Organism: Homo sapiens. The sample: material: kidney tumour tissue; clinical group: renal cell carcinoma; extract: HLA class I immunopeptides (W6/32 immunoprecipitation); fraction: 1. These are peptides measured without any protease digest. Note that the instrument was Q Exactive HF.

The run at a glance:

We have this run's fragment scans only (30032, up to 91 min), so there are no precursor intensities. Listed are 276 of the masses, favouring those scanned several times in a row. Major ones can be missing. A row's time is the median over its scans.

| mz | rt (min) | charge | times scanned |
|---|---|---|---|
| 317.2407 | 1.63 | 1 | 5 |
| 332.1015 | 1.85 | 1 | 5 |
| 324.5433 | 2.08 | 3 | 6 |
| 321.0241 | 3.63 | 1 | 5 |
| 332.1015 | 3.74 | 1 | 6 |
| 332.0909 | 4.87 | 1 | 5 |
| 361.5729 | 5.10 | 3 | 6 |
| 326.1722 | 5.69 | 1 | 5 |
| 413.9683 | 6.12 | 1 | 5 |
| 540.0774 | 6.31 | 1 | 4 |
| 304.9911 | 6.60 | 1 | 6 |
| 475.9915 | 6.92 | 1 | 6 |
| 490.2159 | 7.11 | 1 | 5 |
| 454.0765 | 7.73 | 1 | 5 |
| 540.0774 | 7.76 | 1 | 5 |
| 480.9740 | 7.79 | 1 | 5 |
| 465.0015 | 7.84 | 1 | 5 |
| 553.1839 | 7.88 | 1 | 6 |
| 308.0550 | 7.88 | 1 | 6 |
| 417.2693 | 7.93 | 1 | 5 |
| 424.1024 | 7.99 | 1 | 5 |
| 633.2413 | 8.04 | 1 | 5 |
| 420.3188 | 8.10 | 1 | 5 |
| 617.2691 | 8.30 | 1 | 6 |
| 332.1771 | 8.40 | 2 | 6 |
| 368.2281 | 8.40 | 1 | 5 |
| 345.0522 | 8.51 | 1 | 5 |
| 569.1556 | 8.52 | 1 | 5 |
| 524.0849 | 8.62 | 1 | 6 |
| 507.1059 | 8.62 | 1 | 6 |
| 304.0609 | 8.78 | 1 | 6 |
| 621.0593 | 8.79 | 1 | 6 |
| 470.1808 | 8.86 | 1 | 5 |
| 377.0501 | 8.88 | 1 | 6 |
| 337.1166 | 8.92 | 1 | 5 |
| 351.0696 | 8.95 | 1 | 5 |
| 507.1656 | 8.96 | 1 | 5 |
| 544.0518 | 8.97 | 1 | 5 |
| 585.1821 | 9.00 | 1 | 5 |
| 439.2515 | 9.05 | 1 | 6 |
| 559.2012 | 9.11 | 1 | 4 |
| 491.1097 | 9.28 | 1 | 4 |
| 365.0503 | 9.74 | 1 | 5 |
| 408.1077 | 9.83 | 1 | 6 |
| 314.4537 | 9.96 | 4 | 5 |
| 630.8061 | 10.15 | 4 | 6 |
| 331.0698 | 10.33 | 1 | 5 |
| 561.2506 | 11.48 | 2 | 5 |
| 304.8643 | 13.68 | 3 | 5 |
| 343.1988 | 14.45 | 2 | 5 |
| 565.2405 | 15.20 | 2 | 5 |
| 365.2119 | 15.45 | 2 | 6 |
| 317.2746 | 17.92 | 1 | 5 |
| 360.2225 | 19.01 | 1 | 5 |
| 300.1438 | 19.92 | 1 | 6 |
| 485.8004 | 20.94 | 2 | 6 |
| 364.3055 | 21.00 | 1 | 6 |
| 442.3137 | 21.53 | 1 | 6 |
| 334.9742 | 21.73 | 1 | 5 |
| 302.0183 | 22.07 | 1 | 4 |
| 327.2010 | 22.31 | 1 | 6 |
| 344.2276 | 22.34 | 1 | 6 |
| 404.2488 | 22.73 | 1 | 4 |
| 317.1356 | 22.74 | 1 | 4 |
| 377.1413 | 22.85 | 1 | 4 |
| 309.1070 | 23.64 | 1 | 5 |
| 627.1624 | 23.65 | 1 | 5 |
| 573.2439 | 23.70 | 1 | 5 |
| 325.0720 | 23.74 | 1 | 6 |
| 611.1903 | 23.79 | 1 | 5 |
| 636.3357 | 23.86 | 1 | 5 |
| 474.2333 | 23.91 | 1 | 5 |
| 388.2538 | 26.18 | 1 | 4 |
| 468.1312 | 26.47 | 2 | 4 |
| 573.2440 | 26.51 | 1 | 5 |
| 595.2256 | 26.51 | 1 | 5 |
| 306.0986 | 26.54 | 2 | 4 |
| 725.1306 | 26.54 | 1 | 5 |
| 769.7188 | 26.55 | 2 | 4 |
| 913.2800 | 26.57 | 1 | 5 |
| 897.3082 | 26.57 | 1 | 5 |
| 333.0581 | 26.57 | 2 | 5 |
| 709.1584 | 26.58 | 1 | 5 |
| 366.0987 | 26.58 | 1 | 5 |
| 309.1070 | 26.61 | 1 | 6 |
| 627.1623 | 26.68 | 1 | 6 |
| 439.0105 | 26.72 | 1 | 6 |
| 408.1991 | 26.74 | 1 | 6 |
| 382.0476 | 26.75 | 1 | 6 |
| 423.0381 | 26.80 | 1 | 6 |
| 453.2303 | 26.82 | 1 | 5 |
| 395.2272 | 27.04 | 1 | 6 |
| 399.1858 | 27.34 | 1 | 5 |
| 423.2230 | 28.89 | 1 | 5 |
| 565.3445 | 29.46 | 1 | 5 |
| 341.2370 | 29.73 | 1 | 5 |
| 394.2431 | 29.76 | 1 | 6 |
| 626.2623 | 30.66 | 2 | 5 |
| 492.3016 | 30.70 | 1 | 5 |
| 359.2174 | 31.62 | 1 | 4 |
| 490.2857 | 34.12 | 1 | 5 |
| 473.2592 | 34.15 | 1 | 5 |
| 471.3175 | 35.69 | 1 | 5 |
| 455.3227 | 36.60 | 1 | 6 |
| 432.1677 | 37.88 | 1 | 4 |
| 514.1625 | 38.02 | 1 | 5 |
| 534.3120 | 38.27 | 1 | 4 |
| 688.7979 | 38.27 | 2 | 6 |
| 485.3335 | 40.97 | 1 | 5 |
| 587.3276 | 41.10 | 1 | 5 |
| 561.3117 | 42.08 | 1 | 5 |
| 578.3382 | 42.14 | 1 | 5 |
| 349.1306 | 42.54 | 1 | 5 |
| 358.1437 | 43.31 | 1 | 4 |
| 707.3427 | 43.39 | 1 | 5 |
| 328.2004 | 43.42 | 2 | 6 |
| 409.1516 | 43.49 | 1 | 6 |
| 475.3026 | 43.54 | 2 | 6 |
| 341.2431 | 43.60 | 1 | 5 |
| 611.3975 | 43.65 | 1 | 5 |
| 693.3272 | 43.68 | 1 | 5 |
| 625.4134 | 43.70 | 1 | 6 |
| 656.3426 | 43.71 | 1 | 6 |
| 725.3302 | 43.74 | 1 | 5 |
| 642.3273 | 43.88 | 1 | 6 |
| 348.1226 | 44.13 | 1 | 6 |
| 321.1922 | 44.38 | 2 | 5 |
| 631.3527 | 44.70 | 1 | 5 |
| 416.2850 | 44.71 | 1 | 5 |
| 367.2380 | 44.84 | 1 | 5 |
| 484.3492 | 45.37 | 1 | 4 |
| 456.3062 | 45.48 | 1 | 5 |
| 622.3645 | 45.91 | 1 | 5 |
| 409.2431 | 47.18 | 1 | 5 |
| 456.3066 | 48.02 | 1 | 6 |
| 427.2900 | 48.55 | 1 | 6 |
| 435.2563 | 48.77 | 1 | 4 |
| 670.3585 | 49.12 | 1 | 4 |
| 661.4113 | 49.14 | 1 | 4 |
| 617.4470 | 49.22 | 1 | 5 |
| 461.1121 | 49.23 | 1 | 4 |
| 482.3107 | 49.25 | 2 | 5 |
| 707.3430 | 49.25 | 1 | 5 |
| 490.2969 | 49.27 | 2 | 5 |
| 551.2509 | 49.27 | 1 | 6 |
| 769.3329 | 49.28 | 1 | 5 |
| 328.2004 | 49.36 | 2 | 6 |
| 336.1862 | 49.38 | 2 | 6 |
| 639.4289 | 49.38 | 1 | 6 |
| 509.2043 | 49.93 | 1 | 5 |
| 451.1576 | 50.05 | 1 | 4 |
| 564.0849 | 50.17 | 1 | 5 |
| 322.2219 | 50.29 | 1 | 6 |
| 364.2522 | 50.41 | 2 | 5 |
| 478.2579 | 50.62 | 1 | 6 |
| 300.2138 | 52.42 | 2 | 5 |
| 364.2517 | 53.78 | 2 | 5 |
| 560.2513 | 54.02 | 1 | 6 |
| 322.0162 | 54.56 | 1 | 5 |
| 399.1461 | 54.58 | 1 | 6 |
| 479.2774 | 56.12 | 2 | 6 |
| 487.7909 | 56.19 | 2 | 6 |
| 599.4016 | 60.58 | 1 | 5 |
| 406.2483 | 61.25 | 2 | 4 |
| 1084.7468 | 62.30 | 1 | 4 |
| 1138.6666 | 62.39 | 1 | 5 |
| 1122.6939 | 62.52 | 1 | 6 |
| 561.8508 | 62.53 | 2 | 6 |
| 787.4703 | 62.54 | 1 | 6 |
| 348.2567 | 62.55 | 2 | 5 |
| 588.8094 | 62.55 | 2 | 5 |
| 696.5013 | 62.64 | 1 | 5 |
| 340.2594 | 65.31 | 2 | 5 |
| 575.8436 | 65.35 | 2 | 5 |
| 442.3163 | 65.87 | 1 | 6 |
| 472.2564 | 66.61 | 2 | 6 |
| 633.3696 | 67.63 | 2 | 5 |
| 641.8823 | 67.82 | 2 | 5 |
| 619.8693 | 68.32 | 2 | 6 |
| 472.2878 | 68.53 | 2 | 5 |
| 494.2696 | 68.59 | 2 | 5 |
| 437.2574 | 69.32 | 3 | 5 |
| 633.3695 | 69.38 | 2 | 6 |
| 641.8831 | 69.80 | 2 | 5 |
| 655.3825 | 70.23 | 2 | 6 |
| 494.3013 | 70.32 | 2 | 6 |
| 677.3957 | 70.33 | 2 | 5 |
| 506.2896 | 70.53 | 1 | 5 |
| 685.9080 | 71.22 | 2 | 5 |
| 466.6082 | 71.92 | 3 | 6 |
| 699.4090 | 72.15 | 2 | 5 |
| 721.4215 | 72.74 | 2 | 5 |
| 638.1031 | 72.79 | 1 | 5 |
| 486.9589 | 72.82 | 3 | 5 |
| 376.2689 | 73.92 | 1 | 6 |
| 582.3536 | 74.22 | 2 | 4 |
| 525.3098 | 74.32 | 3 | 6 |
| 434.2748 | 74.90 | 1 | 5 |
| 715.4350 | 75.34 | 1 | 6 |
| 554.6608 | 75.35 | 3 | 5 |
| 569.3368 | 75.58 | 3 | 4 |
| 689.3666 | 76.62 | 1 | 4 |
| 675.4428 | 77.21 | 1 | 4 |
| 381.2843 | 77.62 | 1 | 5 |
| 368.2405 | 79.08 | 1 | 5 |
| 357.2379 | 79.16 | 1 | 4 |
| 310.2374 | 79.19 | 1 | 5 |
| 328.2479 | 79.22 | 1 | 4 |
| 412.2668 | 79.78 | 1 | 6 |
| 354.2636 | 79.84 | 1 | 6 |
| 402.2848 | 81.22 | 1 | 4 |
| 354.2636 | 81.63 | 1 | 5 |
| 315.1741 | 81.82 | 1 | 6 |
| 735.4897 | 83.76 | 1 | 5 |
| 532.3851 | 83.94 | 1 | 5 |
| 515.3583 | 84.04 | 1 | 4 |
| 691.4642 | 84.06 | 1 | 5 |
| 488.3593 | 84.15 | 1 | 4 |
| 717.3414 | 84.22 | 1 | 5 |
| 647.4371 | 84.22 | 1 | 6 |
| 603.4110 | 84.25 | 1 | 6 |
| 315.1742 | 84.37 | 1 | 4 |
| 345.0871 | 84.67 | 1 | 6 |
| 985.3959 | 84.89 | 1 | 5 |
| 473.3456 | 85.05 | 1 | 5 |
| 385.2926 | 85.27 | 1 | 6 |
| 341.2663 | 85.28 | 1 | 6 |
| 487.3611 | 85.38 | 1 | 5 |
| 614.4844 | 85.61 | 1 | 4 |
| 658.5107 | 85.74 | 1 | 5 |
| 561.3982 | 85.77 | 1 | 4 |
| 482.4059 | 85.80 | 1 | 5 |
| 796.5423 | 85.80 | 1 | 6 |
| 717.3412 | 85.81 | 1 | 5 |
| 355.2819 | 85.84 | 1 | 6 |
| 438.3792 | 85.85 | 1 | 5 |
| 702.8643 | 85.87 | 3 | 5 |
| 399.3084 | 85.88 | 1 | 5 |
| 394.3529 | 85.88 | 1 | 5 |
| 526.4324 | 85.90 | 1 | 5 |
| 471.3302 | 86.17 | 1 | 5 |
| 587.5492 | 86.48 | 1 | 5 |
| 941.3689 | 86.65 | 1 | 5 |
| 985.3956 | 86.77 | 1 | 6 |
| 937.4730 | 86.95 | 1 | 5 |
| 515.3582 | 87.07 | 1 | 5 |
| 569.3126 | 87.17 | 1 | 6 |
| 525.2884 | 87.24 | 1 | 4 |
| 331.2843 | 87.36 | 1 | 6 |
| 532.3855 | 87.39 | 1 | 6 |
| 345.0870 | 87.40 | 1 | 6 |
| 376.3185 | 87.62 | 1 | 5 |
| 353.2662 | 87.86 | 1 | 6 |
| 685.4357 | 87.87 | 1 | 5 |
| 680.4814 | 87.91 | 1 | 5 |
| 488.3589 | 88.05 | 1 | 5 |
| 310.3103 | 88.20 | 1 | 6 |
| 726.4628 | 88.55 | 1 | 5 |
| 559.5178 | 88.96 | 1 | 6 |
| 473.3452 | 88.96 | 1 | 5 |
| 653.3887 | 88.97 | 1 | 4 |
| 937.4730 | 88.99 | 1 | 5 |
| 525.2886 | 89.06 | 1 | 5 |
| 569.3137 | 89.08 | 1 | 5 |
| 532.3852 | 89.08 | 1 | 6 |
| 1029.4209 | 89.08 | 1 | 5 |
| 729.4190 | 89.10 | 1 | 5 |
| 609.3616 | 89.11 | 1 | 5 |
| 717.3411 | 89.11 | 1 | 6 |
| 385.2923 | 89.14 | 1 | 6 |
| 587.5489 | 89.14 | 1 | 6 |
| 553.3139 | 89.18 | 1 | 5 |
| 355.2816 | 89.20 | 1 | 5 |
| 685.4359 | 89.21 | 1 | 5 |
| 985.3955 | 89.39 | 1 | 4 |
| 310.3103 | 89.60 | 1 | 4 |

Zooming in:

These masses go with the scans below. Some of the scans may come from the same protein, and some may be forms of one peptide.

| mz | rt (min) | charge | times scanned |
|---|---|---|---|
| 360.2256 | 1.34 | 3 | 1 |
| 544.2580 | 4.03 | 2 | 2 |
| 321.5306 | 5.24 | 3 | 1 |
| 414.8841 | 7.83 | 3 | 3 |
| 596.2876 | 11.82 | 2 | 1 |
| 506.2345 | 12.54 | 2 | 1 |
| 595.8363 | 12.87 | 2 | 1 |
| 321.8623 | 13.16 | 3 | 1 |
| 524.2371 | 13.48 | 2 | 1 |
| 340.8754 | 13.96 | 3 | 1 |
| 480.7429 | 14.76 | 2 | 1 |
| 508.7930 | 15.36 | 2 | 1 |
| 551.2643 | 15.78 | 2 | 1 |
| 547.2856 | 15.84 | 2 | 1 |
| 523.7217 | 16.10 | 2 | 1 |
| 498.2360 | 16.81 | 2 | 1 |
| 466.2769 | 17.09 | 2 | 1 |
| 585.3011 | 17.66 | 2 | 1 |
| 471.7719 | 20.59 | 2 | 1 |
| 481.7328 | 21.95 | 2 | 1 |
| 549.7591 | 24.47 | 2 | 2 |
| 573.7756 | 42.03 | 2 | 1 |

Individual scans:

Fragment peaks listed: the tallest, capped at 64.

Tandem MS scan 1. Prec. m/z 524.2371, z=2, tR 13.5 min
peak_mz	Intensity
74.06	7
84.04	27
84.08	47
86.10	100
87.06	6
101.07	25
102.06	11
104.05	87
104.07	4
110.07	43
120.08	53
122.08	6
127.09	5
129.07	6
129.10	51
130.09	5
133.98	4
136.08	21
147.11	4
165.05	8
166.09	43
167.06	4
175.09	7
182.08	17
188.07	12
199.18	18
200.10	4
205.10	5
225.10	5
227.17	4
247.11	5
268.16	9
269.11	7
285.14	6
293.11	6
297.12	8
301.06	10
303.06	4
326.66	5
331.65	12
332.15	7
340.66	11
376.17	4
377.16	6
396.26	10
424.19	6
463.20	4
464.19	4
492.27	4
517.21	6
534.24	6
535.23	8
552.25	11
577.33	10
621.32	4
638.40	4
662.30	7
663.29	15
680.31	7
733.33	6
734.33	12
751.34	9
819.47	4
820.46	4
Ranking:
#1 QQHSAQAMF, 0.98
Protein: Protein sel-1 homolog 1 (SEL1L, Q9UBV2)
Interpreted peaks:
166.09  y1
297.12  y2
552.25  b5
680.31  b6
340.66  b6²⁺
751.34  b7
376.17  b7²⁺
377.16  b3-NH3
463.20  b4-H2O
464.19  b4-NH3
534.24  b5-H2O
535.23  b5-NH3
662.30  b6-H2O
663.29  b6-NH3
331.65  b6-H2O²⁺
332.15  b6-NH3²⁺
733.33  b7-H2O
734.33  b7-NH3
101.07  a1
200.10  internal AQ
225.10  internal HS
424.19  internal QHSA
84.04  immonium Q-NH3
104.05  immonium M
110.07  immonium H
120.08  immonium F

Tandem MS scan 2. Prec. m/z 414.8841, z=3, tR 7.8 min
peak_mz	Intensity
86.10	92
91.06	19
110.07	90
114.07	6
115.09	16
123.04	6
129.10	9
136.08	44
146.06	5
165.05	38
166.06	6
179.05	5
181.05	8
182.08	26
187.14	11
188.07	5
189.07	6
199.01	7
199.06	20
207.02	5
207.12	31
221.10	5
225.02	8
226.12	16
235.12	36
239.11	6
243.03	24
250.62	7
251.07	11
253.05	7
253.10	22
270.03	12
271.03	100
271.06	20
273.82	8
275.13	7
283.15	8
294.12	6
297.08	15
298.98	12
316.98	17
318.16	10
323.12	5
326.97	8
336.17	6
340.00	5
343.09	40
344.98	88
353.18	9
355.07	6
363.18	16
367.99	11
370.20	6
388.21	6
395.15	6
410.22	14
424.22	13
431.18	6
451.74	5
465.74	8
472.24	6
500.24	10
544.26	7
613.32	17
Ranking:
#1 PQHHLPHTIY, 0.99
Protein: Fibronectin type III domain-containing protein 3B (FNDC3B, Q53EP0)
Interpreted peaks:
182.08  y1
226.12  b2
363.18  b3
500.24  b4
250.62  b4²⁺
613.32  b5
424.22  b7²⁺
465.74  b8-H2O²⁺
472.24  a4
318.16  internal PHT-H2O
336.17  internal PHT
388.21  internal HHL
86.10  immonium L/I
110.07  immonium H
136.08  immonium Y

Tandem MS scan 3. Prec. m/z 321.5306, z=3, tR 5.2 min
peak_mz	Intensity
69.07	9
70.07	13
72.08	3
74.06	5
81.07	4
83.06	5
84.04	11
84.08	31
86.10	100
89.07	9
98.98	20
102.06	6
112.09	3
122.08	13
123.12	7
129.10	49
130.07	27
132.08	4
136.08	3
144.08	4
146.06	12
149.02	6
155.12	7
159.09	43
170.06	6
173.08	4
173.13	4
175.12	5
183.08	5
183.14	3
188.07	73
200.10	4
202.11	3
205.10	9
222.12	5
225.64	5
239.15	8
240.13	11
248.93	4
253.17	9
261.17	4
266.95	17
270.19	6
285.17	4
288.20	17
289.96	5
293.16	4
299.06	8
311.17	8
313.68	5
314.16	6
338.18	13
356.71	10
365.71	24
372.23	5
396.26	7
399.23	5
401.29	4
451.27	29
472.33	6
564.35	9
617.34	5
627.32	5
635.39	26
Ranking:
#1 AQKAIIRY, 0.99
Protein: Glutathione S-transferase A4 (GSTA4, O15217)
Interpreted peaks:
338.18  y2
451.27  y3
564.35  y4
635.39  y5
200.10  b2
399.23  b4
183.08  b2-NH3
311.17  b3-NH3
84.04  immonium Q-NH3
84.08  immonium K-NH3
86.10  immonium L/I
112.09  immonium R-NH3
136.08  immonium Y

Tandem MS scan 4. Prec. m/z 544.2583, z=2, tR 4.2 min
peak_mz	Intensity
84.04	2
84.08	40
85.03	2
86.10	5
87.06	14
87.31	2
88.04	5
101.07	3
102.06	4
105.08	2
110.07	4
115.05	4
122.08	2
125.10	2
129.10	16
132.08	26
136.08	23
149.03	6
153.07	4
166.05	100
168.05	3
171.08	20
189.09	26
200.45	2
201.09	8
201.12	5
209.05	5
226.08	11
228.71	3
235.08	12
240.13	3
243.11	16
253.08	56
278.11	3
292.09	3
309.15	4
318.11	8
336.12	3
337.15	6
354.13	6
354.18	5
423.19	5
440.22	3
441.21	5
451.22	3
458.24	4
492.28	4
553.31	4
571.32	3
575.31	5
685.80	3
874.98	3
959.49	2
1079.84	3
Ranking:
#1 NQKSLYTSM(ox), 0.99
Protein: Unconventional myosin-Ie (MYO1E, Q12965)
Interpreted peaks:
166.05  y1
253.08  y2
354.13  y3
243.11  b2
458.24  b4
571.32  b5
102.06  y1-CH4SO
189.09  y2-CH4SO
235.08  y2-H2O
336.12  y3-H2O
226.08  b2-NH3
354.18  b3-NH3
440.22  b4-H2O
441.21  b4-NH3
553.31  b5-H2O
87.06  a1
201.12  internal SL
492.28  internal KSLY
84.04  immonium Q-NH3
84.08  immonium K-NH3
86.10  immonium L/I
101.07  immonium Q
136.08  immonium Y

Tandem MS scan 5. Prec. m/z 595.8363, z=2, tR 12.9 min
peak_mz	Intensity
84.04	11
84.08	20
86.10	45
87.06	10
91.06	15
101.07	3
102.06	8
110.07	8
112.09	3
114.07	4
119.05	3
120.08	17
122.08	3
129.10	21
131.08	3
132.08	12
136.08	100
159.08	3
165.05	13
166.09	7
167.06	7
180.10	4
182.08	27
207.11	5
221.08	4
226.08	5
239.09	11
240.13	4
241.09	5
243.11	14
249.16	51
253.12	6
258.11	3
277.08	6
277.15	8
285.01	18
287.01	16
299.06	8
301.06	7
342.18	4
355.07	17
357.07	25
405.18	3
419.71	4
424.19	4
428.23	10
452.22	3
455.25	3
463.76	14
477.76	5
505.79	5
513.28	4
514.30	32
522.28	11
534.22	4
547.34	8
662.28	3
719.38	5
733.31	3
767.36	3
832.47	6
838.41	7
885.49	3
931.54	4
Ranking:
#1 NQVIIRERY, 0.95
Protein: Pleckstrin homology domain-containing family B member 2 (PLEKHB2, Q96CS7)
Interpreted peaks:
182.08  y1
243.11  b2
342.18  b3
455.25  b4
719.38  y5-NH3
832.47  y6-NH3
931.54  y7-NH3
226.08  b2-NH3
87.06  a1
84.04  immonium E-H2O
86.10  immonium L/I
101.07  immonium Q
102.06  immonium E
112.09  immonium R-NH3
136.08  immonium Y

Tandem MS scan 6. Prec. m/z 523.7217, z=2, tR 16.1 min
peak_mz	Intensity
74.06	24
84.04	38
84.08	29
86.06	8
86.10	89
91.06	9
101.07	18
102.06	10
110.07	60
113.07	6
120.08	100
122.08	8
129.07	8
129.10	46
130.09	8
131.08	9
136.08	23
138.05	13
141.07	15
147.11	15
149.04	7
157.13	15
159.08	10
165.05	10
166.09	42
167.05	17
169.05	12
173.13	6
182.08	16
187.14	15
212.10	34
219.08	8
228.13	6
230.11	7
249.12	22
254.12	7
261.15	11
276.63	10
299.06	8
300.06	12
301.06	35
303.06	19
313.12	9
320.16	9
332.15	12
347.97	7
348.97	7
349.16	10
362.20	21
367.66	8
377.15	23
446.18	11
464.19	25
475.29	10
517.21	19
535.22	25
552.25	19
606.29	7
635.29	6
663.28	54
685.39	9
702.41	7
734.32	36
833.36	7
Ranking:
#1 (pyro)-QQHSAQAM(ox)F, 0.99
Protein: Protein sel-1 homolog 1 (SEL1L, Q9UBV2)
Interpreted peaks:
166.09  y1
313.12  y2
377.15  b3
464.19  b4
535.22  b5
663.28  b6
332.15  b6²⁺
734.32  b7
367.66  b7²⁺
249.12  y2-CH4SO
320.16  y3-CH4SO
606.29  y6-CH4SO
446.18  b4-H2O
517.21  b5-H2O
84.04  a1
212.10  a2
349.16  a3
635.29  a6
131.08  internal SA-CO
141.07  internal SA-H2O
159.08  internal SA
219.08  internal AM(ox)
101.07  immonium Q
110.07  immonium H
120.08  immonium F

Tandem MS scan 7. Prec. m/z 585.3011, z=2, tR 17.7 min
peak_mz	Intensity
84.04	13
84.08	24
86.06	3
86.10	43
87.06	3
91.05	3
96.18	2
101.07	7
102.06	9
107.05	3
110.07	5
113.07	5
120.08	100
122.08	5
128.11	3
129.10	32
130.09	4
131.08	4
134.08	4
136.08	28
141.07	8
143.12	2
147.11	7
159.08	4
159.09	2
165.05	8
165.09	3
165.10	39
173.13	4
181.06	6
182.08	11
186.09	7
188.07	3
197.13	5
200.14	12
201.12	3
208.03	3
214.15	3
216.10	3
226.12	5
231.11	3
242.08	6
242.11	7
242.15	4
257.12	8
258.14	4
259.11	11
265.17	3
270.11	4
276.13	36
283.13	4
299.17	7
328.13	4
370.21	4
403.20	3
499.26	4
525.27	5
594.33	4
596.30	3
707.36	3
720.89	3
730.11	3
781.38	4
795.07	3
Ranking:
#1 FQIGQAKNTY, 0.99
Protein: Glycerol kinase 3 (GK3, Q14409) (or a close relative)
Interpreted peaks:
182.08  y1
283.13  y2
525.27  y4
596.30  y5
781.38  y7
276.13  b2
259.11  b2-NH3
186.09  internal GQ
200.14  internal AK
214.15  internal QI-CO
216.10  internal NT
242.15  internal QI
257.12  internal GQA
299.17  internal QIG
370.21  internal IGQA
84.04  immonium Q-NH3
84.08  immonium K-NH3
86.10  immonium L/I
87.06  immonium N
101.07  immonium Q
120.08  immonium F
136.08  immonium Y

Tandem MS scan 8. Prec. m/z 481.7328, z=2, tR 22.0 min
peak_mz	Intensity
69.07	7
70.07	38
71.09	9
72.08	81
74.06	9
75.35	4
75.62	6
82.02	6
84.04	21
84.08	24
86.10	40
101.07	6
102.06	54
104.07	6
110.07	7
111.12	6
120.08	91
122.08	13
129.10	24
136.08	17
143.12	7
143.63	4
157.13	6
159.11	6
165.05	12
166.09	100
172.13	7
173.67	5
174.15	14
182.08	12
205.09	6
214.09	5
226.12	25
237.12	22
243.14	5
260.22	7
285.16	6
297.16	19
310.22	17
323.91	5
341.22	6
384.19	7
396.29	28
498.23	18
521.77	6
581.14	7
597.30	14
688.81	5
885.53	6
Ranking:
#1 PQASNVEAF, 0.99
Protein: Serine/threonine-protein kinase SIK2 (SIK2, Q9H0K1)
Interpreted peaks:
166.09  y1
237.12  y2
226.12  b2
297.16  b3
384.19  b4
498.23  b5
597.30  b6
70.07  immonium P
72.08  immonium V
84.04  immonium E-H2O
101.07  immonium Q
102.06  immonium E
120.08  immonium F

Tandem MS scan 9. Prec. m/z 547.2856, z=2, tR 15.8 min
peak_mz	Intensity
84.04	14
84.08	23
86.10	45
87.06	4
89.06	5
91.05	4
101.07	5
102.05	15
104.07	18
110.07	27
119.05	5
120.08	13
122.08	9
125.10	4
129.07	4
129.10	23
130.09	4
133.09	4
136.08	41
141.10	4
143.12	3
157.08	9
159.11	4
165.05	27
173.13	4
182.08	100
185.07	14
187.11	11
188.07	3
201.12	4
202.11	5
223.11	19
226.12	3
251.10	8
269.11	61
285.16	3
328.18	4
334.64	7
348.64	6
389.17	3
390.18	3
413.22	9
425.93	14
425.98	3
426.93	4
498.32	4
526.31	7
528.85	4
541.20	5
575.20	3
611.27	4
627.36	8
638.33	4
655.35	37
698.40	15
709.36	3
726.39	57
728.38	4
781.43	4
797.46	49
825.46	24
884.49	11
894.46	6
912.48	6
Ranking:
#1 RQQLEAVSY, 0.99
Protein: Renalase (RNLS, Q5VYX0)
Interpreted peaks:
182.08  y1
269.11  y2
285.16  b2
413.22  b3
526.31  b4
655.35  b5
328.18  b5²⁺
726.39  b6
825.46  b7
251.10  y2-H2O
638.33  b5-NH3
709.36  b6-NH3
498.32  a4
627.36  a5
698.40  a6
797.46  a7
159.11  internal VS-CO
187.11  internal VS
84.04  immonium E-H2O
86.10  immonium L/I
101.07  immonium Q
102.05  immonium E
136.08  immonium Y

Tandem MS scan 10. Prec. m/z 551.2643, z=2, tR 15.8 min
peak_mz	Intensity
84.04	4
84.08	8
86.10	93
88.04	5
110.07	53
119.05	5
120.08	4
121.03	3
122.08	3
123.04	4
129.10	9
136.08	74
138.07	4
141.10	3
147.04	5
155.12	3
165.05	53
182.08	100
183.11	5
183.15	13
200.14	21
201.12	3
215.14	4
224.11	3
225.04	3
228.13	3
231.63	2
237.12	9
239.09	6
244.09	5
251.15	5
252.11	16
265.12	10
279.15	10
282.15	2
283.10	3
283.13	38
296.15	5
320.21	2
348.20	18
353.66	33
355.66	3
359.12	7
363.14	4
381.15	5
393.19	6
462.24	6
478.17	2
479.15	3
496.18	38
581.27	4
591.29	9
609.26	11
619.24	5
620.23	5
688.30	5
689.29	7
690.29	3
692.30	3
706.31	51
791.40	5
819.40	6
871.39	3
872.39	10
Ranking:
#1 PIHNEDITY, 0.99
Protein: Protein TFG (TFG, Q92734)
Interpreted peaks:
182.08  y1
283.13  y2
348.20  b3
462.24  b4
231.63  b4²⁺
591.29  b5
296.15  b5²⁺
706.31  b6
353.66  b6²⁺
819.40  b7
265.12  y2-H2O
688.30  b6-H2O
689.29  b6-NH3
183.15  a2
320.21  a3
791.40  a7
215.14  internal IT
224.11  internal HN-CO
244.09  internal NE
251.15  internal IH
252.11  internal HN
359.12  internal NED
363.14  internal HNE-H2O
381.15  internal HNE
496.18  internal HNED
84.04  immonium E-H2O
86.10  immonium L/I
88.04  immonium D
110.07  immonium H
136.08  immonium Y

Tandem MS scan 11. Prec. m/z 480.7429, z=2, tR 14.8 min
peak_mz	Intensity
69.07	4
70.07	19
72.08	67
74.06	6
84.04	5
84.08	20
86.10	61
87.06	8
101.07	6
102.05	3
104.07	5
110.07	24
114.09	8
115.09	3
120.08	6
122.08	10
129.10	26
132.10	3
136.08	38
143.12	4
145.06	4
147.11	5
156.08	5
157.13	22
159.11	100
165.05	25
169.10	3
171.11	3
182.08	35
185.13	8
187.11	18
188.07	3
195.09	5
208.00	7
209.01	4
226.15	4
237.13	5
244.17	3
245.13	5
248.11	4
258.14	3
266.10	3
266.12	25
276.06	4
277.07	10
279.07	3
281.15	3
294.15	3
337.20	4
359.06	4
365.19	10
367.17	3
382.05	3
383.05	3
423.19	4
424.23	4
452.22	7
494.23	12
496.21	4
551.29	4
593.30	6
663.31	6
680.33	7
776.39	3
Ranking:
#1 SVAGHVEVY, 0.98
Protein: E3 ubiquitin-protein ligase TRIM56 (TRIM56, Q9BRZ2)
Interpreted peaks:
182.08  y1
281.15  y2
187.11  b2
258.14  b3
452.22  b5
551.29  b6
680.33  b7
169.10  b2-H2O
159.11  a2
424.23  a5
143.12  internal VA-CO
171.11  internal VA
195.09  internal GH
237.13  internal HV
266.12  internal AGH
294.15  internal GHV
365.19  internal VAGH
423.19  internal GHVE
72.08  immonium V
84.04  immonium E-H2O
102.05  immonium E
110.07  immonium H
136.08  immonium Y

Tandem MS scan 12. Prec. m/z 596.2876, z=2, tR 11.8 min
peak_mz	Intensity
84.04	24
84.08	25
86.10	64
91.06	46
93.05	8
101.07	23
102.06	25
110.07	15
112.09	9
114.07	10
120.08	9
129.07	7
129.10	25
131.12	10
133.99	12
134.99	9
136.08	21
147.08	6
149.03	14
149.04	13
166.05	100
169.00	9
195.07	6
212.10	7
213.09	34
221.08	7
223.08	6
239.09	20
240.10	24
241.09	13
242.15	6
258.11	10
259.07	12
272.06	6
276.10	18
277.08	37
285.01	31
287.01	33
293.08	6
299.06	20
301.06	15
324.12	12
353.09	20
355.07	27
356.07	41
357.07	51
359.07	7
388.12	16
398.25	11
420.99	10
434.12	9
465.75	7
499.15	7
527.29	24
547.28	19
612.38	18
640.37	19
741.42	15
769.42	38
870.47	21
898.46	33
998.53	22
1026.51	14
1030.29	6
Ranking:
#1 LQRELEEQM(ox), 0.99
Protein: Cingulin-like protein 1 (CGNL1, Q0VF96)
Interpreted peaks:
166.05  y1
242.15  b2
398.25  b3
527.29  b4
640.37  b5
769.42  b6
898.46  b7
1026.51  b8
276.10  y2-H2O
277.08  y2-NH3
612.38  a5
870.47  a7
998.53  a8
84.04  immonium E-H2O
86.10  immonium L/I
101.07  immonium Q
102.06  immonium E
112.09  immonium R-NH3

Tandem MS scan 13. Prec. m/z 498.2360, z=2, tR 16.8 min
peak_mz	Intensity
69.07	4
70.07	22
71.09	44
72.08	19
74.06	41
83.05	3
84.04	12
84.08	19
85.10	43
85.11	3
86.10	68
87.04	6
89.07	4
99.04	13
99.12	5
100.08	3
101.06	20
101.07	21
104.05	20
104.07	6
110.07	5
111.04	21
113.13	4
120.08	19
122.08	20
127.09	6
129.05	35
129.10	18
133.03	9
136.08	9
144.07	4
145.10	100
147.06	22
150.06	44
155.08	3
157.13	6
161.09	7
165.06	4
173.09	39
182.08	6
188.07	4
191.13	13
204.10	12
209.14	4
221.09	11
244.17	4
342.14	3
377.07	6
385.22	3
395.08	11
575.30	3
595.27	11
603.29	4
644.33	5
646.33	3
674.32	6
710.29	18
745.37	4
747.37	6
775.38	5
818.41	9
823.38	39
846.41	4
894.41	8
Ranking:
#1 TAIDRSMAM, 0.99
Protein: Low-density lipoprotein receptor-related protein 2 (LRP2, P98164)
Interpreted peaks:
150.06  y1
221.09  y2
595.27  y5
710.29  y6
823.38  y7
894.41  y8
173.09  b2
644.33  b6
775.38  b7
846.41  b8
155.08  b2-H2O
74.06  a1
145.10  a2
747.37  a7
818.41  a8
385.22  internal IDR
86.10  immonium L/I
104.05  immonium M

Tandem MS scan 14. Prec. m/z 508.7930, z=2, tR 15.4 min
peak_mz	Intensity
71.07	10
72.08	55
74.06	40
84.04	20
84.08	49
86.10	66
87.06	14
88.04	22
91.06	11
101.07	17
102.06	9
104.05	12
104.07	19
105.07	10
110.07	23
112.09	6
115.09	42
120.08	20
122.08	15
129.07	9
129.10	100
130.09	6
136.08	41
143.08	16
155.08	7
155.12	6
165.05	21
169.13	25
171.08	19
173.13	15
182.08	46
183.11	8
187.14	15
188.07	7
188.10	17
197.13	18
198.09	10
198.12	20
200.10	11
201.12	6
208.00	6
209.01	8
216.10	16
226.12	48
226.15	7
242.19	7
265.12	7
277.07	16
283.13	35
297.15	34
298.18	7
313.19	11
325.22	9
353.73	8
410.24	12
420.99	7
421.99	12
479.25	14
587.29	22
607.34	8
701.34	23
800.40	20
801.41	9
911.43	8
Ranking:
#1 PQAIKPVTY, 0.99
Protein: Forkhead box protein K2 (FOXK2, Q01167)
Interpreted peaks:
182.08  y1
283.13  y2
479.25  y4
607.34  y5
226.12  b2
297.15  b3
410.24  b4
265.12  y2-H2O
198.12  a2
298.18  internal PVT
313.19  internal QAI
325.22  internal KPV
72.08  immonium V
74.06  immonium T
84.04  immonium Q-NH3
84.08  immonium K-NH3
86.10  immonium L/I
101.07  immonium Q
136.08  immonium Y

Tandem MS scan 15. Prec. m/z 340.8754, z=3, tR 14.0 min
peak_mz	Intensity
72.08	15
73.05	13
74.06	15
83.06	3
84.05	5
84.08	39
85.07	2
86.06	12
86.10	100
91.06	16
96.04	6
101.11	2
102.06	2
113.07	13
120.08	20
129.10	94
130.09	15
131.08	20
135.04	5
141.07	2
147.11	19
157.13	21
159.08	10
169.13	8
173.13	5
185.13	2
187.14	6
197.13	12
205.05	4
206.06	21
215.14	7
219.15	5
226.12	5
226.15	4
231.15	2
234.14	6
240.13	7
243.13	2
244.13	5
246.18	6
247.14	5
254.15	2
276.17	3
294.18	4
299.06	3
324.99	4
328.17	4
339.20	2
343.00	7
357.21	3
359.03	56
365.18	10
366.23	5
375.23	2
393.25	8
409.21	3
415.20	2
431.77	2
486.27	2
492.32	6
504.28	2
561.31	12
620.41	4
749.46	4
Ranking:
#1 GTIEKVFVK, 0.99
Protein: Methylcrotonoyl-CoA carboxylase subunit alpha, mitochondrial (MCCC1, Q96RQ3)
Interpreted peaks:
147.11  y1
74.06  y1²⁺
246.18  y2
393.25  y3
197.13  y3²⁺
492.32  y4
620.41  y5
749.46  y6
375.23  y6²⁺
431.77  y7²⁺
159.08  b2
129.10  y1-H2O
130.09  y1-NH3
366.23  y6-H2O²⁺
141.07  b2-H2O
254.15  b3-H2O
131.08  a2
339.20  internal EKV-H2O
357.21  internal EKV
504.28  internal EKVF
72.08  immonium V
84.05  immonium E-H2O
84.08  immonium K-NH3
86.10  immonium L/I
101.11  immonium K
102.06  immonium E
120.08  immonium F

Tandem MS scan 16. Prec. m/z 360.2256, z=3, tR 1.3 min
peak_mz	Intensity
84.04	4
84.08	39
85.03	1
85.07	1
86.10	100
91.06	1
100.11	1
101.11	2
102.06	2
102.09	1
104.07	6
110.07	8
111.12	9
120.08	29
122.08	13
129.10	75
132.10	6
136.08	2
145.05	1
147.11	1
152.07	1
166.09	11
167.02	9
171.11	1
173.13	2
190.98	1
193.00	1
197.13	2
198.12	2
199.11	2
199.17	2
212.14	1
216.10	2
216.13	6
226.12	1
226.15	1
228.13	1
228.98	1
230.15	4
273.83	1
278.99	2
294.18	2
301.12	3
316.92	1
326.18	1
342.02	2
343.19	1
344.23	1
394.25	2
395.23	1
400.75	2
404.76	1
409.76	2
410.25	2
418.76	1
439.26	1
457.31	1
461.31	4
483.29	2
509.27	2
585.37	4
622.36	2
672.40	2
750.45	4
Ranking:
#1 ISKKINTKF, 0.99
Protein: 26S proteasome non-ATPase regulatory subunit 12 (PSMD12, O00232)
Interpreted peaks:
166.09  y1
294.18  y2
395.23  y3
509.27  y4
622.36  y5
750.45  y6
483.29  y8²⁺
457.31  b4
173.13  a2
344.23  internal SKK
84.08  immonium K-NH3
86.10  immonium L/I
101.11  immonium K
120.08  immonium F

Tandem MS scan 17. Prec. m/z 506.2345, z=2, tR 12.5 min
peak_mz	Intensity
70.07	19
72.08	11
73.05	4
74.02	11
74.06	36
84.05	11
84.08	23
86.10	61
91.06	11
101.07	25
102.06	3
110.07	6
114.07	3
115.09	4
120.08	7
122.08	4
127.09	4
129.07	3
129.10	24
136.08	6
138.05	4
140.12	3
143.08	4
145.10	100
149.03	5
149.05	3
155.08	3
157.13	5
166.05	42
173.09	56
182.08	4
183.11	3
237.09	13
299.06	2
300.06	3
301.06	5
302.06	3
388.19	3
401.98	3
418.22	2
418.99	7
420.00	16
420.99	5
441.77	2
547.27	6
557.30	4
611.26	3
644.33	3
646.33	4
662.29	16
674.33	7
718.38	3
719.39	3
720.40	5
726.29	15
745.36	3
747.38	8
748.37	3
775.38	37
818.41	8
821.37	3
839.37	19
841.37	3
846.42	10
Compared with scan 13, the neutral mass is about 16.00 Da heavier. The peaks in common include scan 13's b2, b6, b7 and b8. Moved by the same mass: scan 13's y1 to 166.05, y2 to 237.09, y5 to 611.26, y6 to 726.29, y7 to 839.37.
Ranking:
#1 TAIDRSMAM(ox), 0.99
Protein: Low-density lipoprotein receptor-related protein 2 (LRP2, P98164)
Interpreted peaks:
166.05  y1
237.09  y2
611.26  y5
726.29  y6
839.37  y7
173.09  b2
557.30  b5
644.33  b6
775.38  b7
388.19  b7²⁺
846.42  b8
102.06  y1-CH4SO
547.27  y5-CH4SO
662.29  y6-CH4SO
821.37  y7-H2O
155.08  b2-H2O
74.06  a1
145.10  a2
747.38  a7
818.41  a8
86.10  immonium L/I

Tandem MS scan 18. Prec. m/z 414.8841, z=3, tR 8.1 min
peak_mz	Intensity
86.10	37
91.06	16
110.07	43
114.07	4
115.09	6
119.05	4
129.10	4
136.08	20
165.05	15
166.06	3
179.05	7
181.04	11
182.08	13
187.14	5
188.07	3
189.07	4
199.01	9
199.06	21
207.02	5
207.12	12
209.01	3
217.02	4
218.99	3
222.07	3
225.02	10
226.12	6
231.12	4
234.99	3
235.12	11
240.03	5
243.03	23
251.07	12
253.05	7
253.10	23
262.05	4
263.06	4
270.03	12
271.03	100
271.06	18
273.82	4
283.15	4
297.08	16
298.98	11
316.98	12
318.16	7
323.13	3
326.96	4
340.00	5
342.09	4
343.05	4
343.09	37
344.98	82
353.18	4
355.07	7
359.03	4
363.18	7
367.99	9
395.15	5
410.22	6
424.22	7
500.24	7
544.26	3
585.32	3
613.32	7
The same precursor as scan 2 and at about the same time. Shared peaks include that scan's b2, b3, b4, b5, b7²⁺ and y1.
Ranking:
#1 PQHHLPHTIY, 0.99
Protein: Fibronectin type III domain-containing protein 3B (FNDC3B, Q53EP0)
Interpreted peaks:
182.08  y1
226.12  b2
363.18  b3
500.24  b4
613.32  b5
424.22  b7²⁺
585.32  a5
86.10  immonium L/I
110.07  immonium H
136.08  immonium Y

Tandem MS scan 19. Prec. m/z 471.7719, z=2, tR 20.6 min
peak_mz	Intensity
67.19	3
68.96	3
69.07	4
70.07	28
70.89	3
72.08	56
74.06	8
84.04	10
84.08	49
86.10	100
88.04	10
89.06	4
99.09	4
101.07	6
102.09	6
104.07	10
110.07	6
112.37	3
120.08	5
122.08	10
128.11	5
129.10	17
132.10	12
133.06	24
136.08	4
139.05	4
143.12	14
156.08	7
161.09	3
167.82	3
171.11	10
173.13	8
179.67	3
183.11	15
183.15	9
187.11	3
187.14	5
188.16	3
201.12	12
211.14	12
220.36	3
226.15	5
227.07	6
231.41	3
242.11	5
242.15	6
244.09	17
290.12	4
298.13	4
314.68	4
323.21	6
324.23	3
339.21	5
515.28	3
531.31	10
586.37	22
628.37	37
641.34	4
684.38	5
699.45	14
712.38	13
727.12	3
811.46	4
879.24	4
Ranking:
#1 DQIGRAAVL, 0.85
#2 GGELQRVAL, 0.10
Different peptides fit this precursor.
Protein: Protein LRATD2 (LRATD2, Q96KN1)
Interpreted peaks under the best match:
132.10  y1
586.37  y6
699.45  y7
244.09  b2
641.34  b6
712.38  b7
811.46  b8
227.07  b2-NH3
88.04  a1
684.38  a7
242.15  internal AAV
72.08  immonium V
84.04  immonium Q-NH3
86.10  immonium L/I
101.07  immonium Q

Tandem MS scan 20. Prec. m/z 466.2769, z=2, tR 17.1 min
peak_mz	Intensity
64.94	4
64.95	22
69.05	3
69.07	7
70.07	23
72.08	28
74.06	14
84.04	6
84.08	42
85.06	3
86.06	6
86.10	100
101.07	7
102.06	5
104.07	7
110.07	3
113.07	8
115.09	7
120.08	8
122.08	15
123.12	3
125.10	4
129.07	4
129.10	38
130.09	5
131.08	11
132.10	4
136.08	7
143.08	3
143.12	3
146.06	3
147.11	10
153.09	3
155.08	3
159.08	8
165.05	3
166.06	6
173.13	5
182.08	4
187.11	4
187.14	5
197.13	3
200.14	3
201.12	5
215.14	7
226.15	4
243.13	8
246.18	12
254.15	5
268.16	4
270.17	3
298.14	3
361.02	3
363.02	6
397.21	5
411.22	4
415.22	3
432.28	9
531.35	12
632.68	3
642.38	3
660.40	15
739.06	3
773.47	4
Ranking:
#1 GTIEVSVVK, 0.85
#2 ASIEVTLAK, 0.10
Different peptides fit this precursor.
Protein: Inositol polyphosphate 4-phosphatase type II (INPP4B, O15327)
Interpreted peaks under the best match:
147.11  y1
246.18  y2
432.28  y4
531.35  y5
660.40  y6
773.47  y7
159.08  b2
129.10  y1-H2O
130.09  y1-NH3
642.38  y6-H2O
254.15  b3-H2O
131.08  a2
415.22  internal EVSV
72.08  immonium V
74.06  immonium T
84.04  immonium E-H2O
84.08  immonium K-NH3
86.10  immonium L/I
102.06  immonium E

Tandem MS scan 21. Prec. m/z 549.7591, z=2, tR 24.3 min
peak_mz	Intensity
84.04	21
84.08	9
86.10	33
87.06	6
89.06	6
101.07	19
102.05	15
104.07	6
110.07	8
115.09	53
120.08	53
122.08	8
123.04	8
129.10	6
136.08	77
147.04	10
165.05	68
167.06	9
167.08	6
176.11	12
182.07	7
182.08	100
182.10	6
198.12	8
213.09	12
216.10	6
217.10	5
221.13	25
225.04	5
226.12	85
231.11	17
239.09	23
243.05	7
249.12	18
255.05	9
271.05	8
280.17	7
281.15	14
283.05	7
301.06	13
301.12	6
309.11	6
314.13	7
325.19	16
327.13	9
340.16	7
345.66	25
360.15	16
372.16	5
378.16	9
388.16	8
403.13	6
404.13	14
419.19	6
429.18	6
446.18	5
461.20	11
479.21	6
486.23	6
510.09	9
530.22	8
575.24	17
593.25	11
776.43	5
Ranking:
#1 FTETNPQVY, 0.99
Protein: Low-density lipoprotein receptor-related protein 2 (LRP2, P98164)
Interpreted peaks:
182.08  y1
281.15  y2
249.12  b2
378.16  b3
479.21  b4
593.25  b5
231.11  b2-H2O
360.15  b3-H2O
461.20  b4-H2O
575.24  b5-H2O
221.13  a2
325.19  internal PQV
340.16  internal NPQ
446.18  internal TETN
84.04  immonium E-H2O
87.06  immonium N
101.07  immonium Q
102.05  immonium E
120.08  immonium F
136.08  immonium Y

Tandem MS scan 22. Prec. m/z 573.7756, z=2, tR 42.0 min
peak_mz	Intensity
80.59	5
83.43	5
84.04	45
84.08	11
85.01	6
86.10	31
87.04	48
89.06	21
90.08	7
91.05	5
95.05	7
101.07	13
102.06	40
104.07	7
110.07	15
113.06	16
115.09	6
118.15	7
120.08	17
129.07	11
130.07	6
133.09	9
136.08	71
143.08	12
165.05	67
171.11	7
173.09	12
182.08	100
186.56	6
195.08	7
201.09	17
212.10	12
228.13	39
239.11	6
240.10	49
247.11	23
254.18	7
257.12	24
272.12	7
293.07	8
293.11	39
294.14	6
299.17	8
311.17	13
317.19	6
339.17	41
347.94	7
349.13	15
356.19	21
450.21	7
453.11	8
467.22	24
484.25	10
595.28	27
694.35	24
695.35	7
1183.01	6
Ranking:
#1 (pyro)-QQVQQVAAEY, 0.99
Protein: Probable ATP-dependent RNA helicase DDX5 (DDX5, P17844)
Interpreted peaks:
182.08  y1
240.10  b2
339.17  b3
467.22  b4
595.28  b5
694.35  b6
293.11  y2-H2O
84.04  a1
212.10  a2
311.17  a3
115.09  internal AA-CO
143.08  internal AA
171.11  internal VA
173.09  internal AE-CO
201.09  internal AE
228.13  internal QV
257.12  internal QQ
299.17  internal QVA
356.19  internal QVQ
484.25  internal QVQQ
101.07  immonium Q
102.06  immonium E
136.08  immonium Y

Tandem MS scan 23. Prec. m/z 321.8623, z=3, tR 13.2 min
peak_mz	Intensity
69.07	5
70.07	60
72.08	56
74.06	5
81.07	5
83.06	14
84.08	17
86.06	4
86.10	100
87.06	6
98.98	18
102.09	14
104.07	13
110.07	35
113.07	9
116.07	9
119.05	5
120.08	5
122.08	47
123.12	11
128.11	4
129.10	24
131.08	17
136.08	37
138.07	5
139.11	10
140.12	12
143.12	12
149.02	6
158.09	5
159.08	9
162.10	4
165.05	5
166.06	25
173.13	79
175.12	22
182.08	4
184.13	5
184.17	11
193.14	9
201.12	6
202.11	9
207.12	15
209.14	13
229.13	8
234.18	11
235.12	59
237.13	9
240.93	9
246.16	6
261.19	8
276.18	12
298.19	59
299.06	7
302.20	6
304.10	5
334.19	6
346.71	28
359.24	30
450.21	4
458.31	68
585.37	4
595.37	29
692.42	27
Ranking:
#1 ASIPHVIAR, 0.99
Protein: Actin-related protein 8 (ACTR8, Q9H981)
Interpreted peaks:
175.12  y1
246.16  y2
359.24  y3
458.31  y4
595.37  y5
298.19  y5²⁺
692.42  y6
346.71  y6²⁺
159.08  b2
158.09  y1-NH3
229.13  y2-NH3
131.08  a2
173.13  internal SI-CO
201.12  internal SI
207.12  internal PH-CO
209.14  internal HV-CO
235.12  internal PH
237.13  internal HV
334.19  internal PHV
70.07  immonium P
72.08  immonium V
86.10  immonium L/I
110.07  immonium H

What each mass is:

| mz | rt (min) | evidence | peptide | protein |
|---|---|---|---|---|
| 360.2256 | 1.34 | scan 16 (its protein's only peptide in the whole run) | ISKKINTKF | PSMD12 (rests on one peptide) |
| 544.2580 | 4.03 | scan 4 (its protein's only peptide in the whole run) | NQKSLYTSM(ox) | MYO1E (rests on one peptide) |
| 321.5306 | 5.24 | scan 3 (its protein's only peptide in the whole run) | AQKAIIRY | GSTA4 (rests on one peptide) |
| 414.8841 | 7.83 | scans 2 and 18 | PQHHLPHTIY | FNDC3B |
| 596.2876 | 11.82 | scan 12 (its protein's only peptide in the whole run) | LQRELEEQM(ox) | CGNL1 (rests on one peptide) |
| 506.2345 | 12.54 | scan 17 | TAIDRSMAM(ox) | LRP2 |
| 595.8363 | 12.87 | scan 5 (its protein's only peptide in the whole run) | NQVIIRERY | PLEKHB2 (rests on one peptide) |
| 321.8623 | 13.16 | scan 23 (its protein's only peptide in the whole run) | ASIPHVIAR | ACTR8 (rests on one peptide) |
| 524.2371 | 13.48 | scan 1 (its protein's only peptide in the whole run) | QQHSAQAMF | SEL1L (rests on one peptide) |
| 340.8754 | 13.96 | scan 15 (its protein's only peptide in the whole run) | GTIEKVFVK | MCCC1 (rests on one peptide) |
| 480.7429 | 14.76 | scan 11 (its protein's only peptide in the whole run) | SVAGHVEVY | TRIM56 (rests on one peptide) |
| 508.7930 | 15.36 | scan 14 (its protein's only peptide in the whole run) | PQAIKPVTY | FOXK2 (rests on one peptide) |
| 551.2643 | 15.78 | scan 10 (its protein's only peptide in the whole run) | PIHNEDITY | TFG (rests on one peptide) |
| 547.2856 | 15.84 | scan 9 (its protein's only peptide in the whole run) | RQQLEAVSY | RNLS (rests on one peptide) |
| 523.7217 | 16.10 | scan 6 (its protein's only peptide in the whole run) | (pyro)-QQHSAQAM(ox)F | SEL1L (rests on one peptide) |
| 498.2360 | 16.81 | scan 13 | TAIDRSMAM | LRP2 |
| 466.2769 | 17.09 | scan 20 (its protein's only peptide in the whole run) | GTIEVSVVK | INPP4B (rests on one peptide) |
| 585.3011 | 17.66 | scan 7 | FQIGQAKNTY | GK3 (or a close relative) |
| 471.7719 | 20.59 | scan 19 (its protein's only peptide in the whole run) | DQIGRAAVL | LRATD2 (rests on one peptide) |
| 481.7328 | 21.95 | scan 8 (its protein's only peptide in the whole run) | PQASNVEAF | SIK2 (rests on one peptide) |
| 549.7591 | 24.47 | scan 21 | FTETNPQVY | LRP2 |
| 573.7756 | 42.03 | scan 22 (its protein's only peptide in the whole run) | (pyro)-QQVQQVAAEY | DDX5 (rests on one peptide) |

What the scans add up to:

- Scans 13, 17 and 21: 2 peptides of Low-density lipoprotein receptor-related protein 2 (LRP2, P98164). These scans cover residues 630-638 and 4498-4506 of its 4655 residues.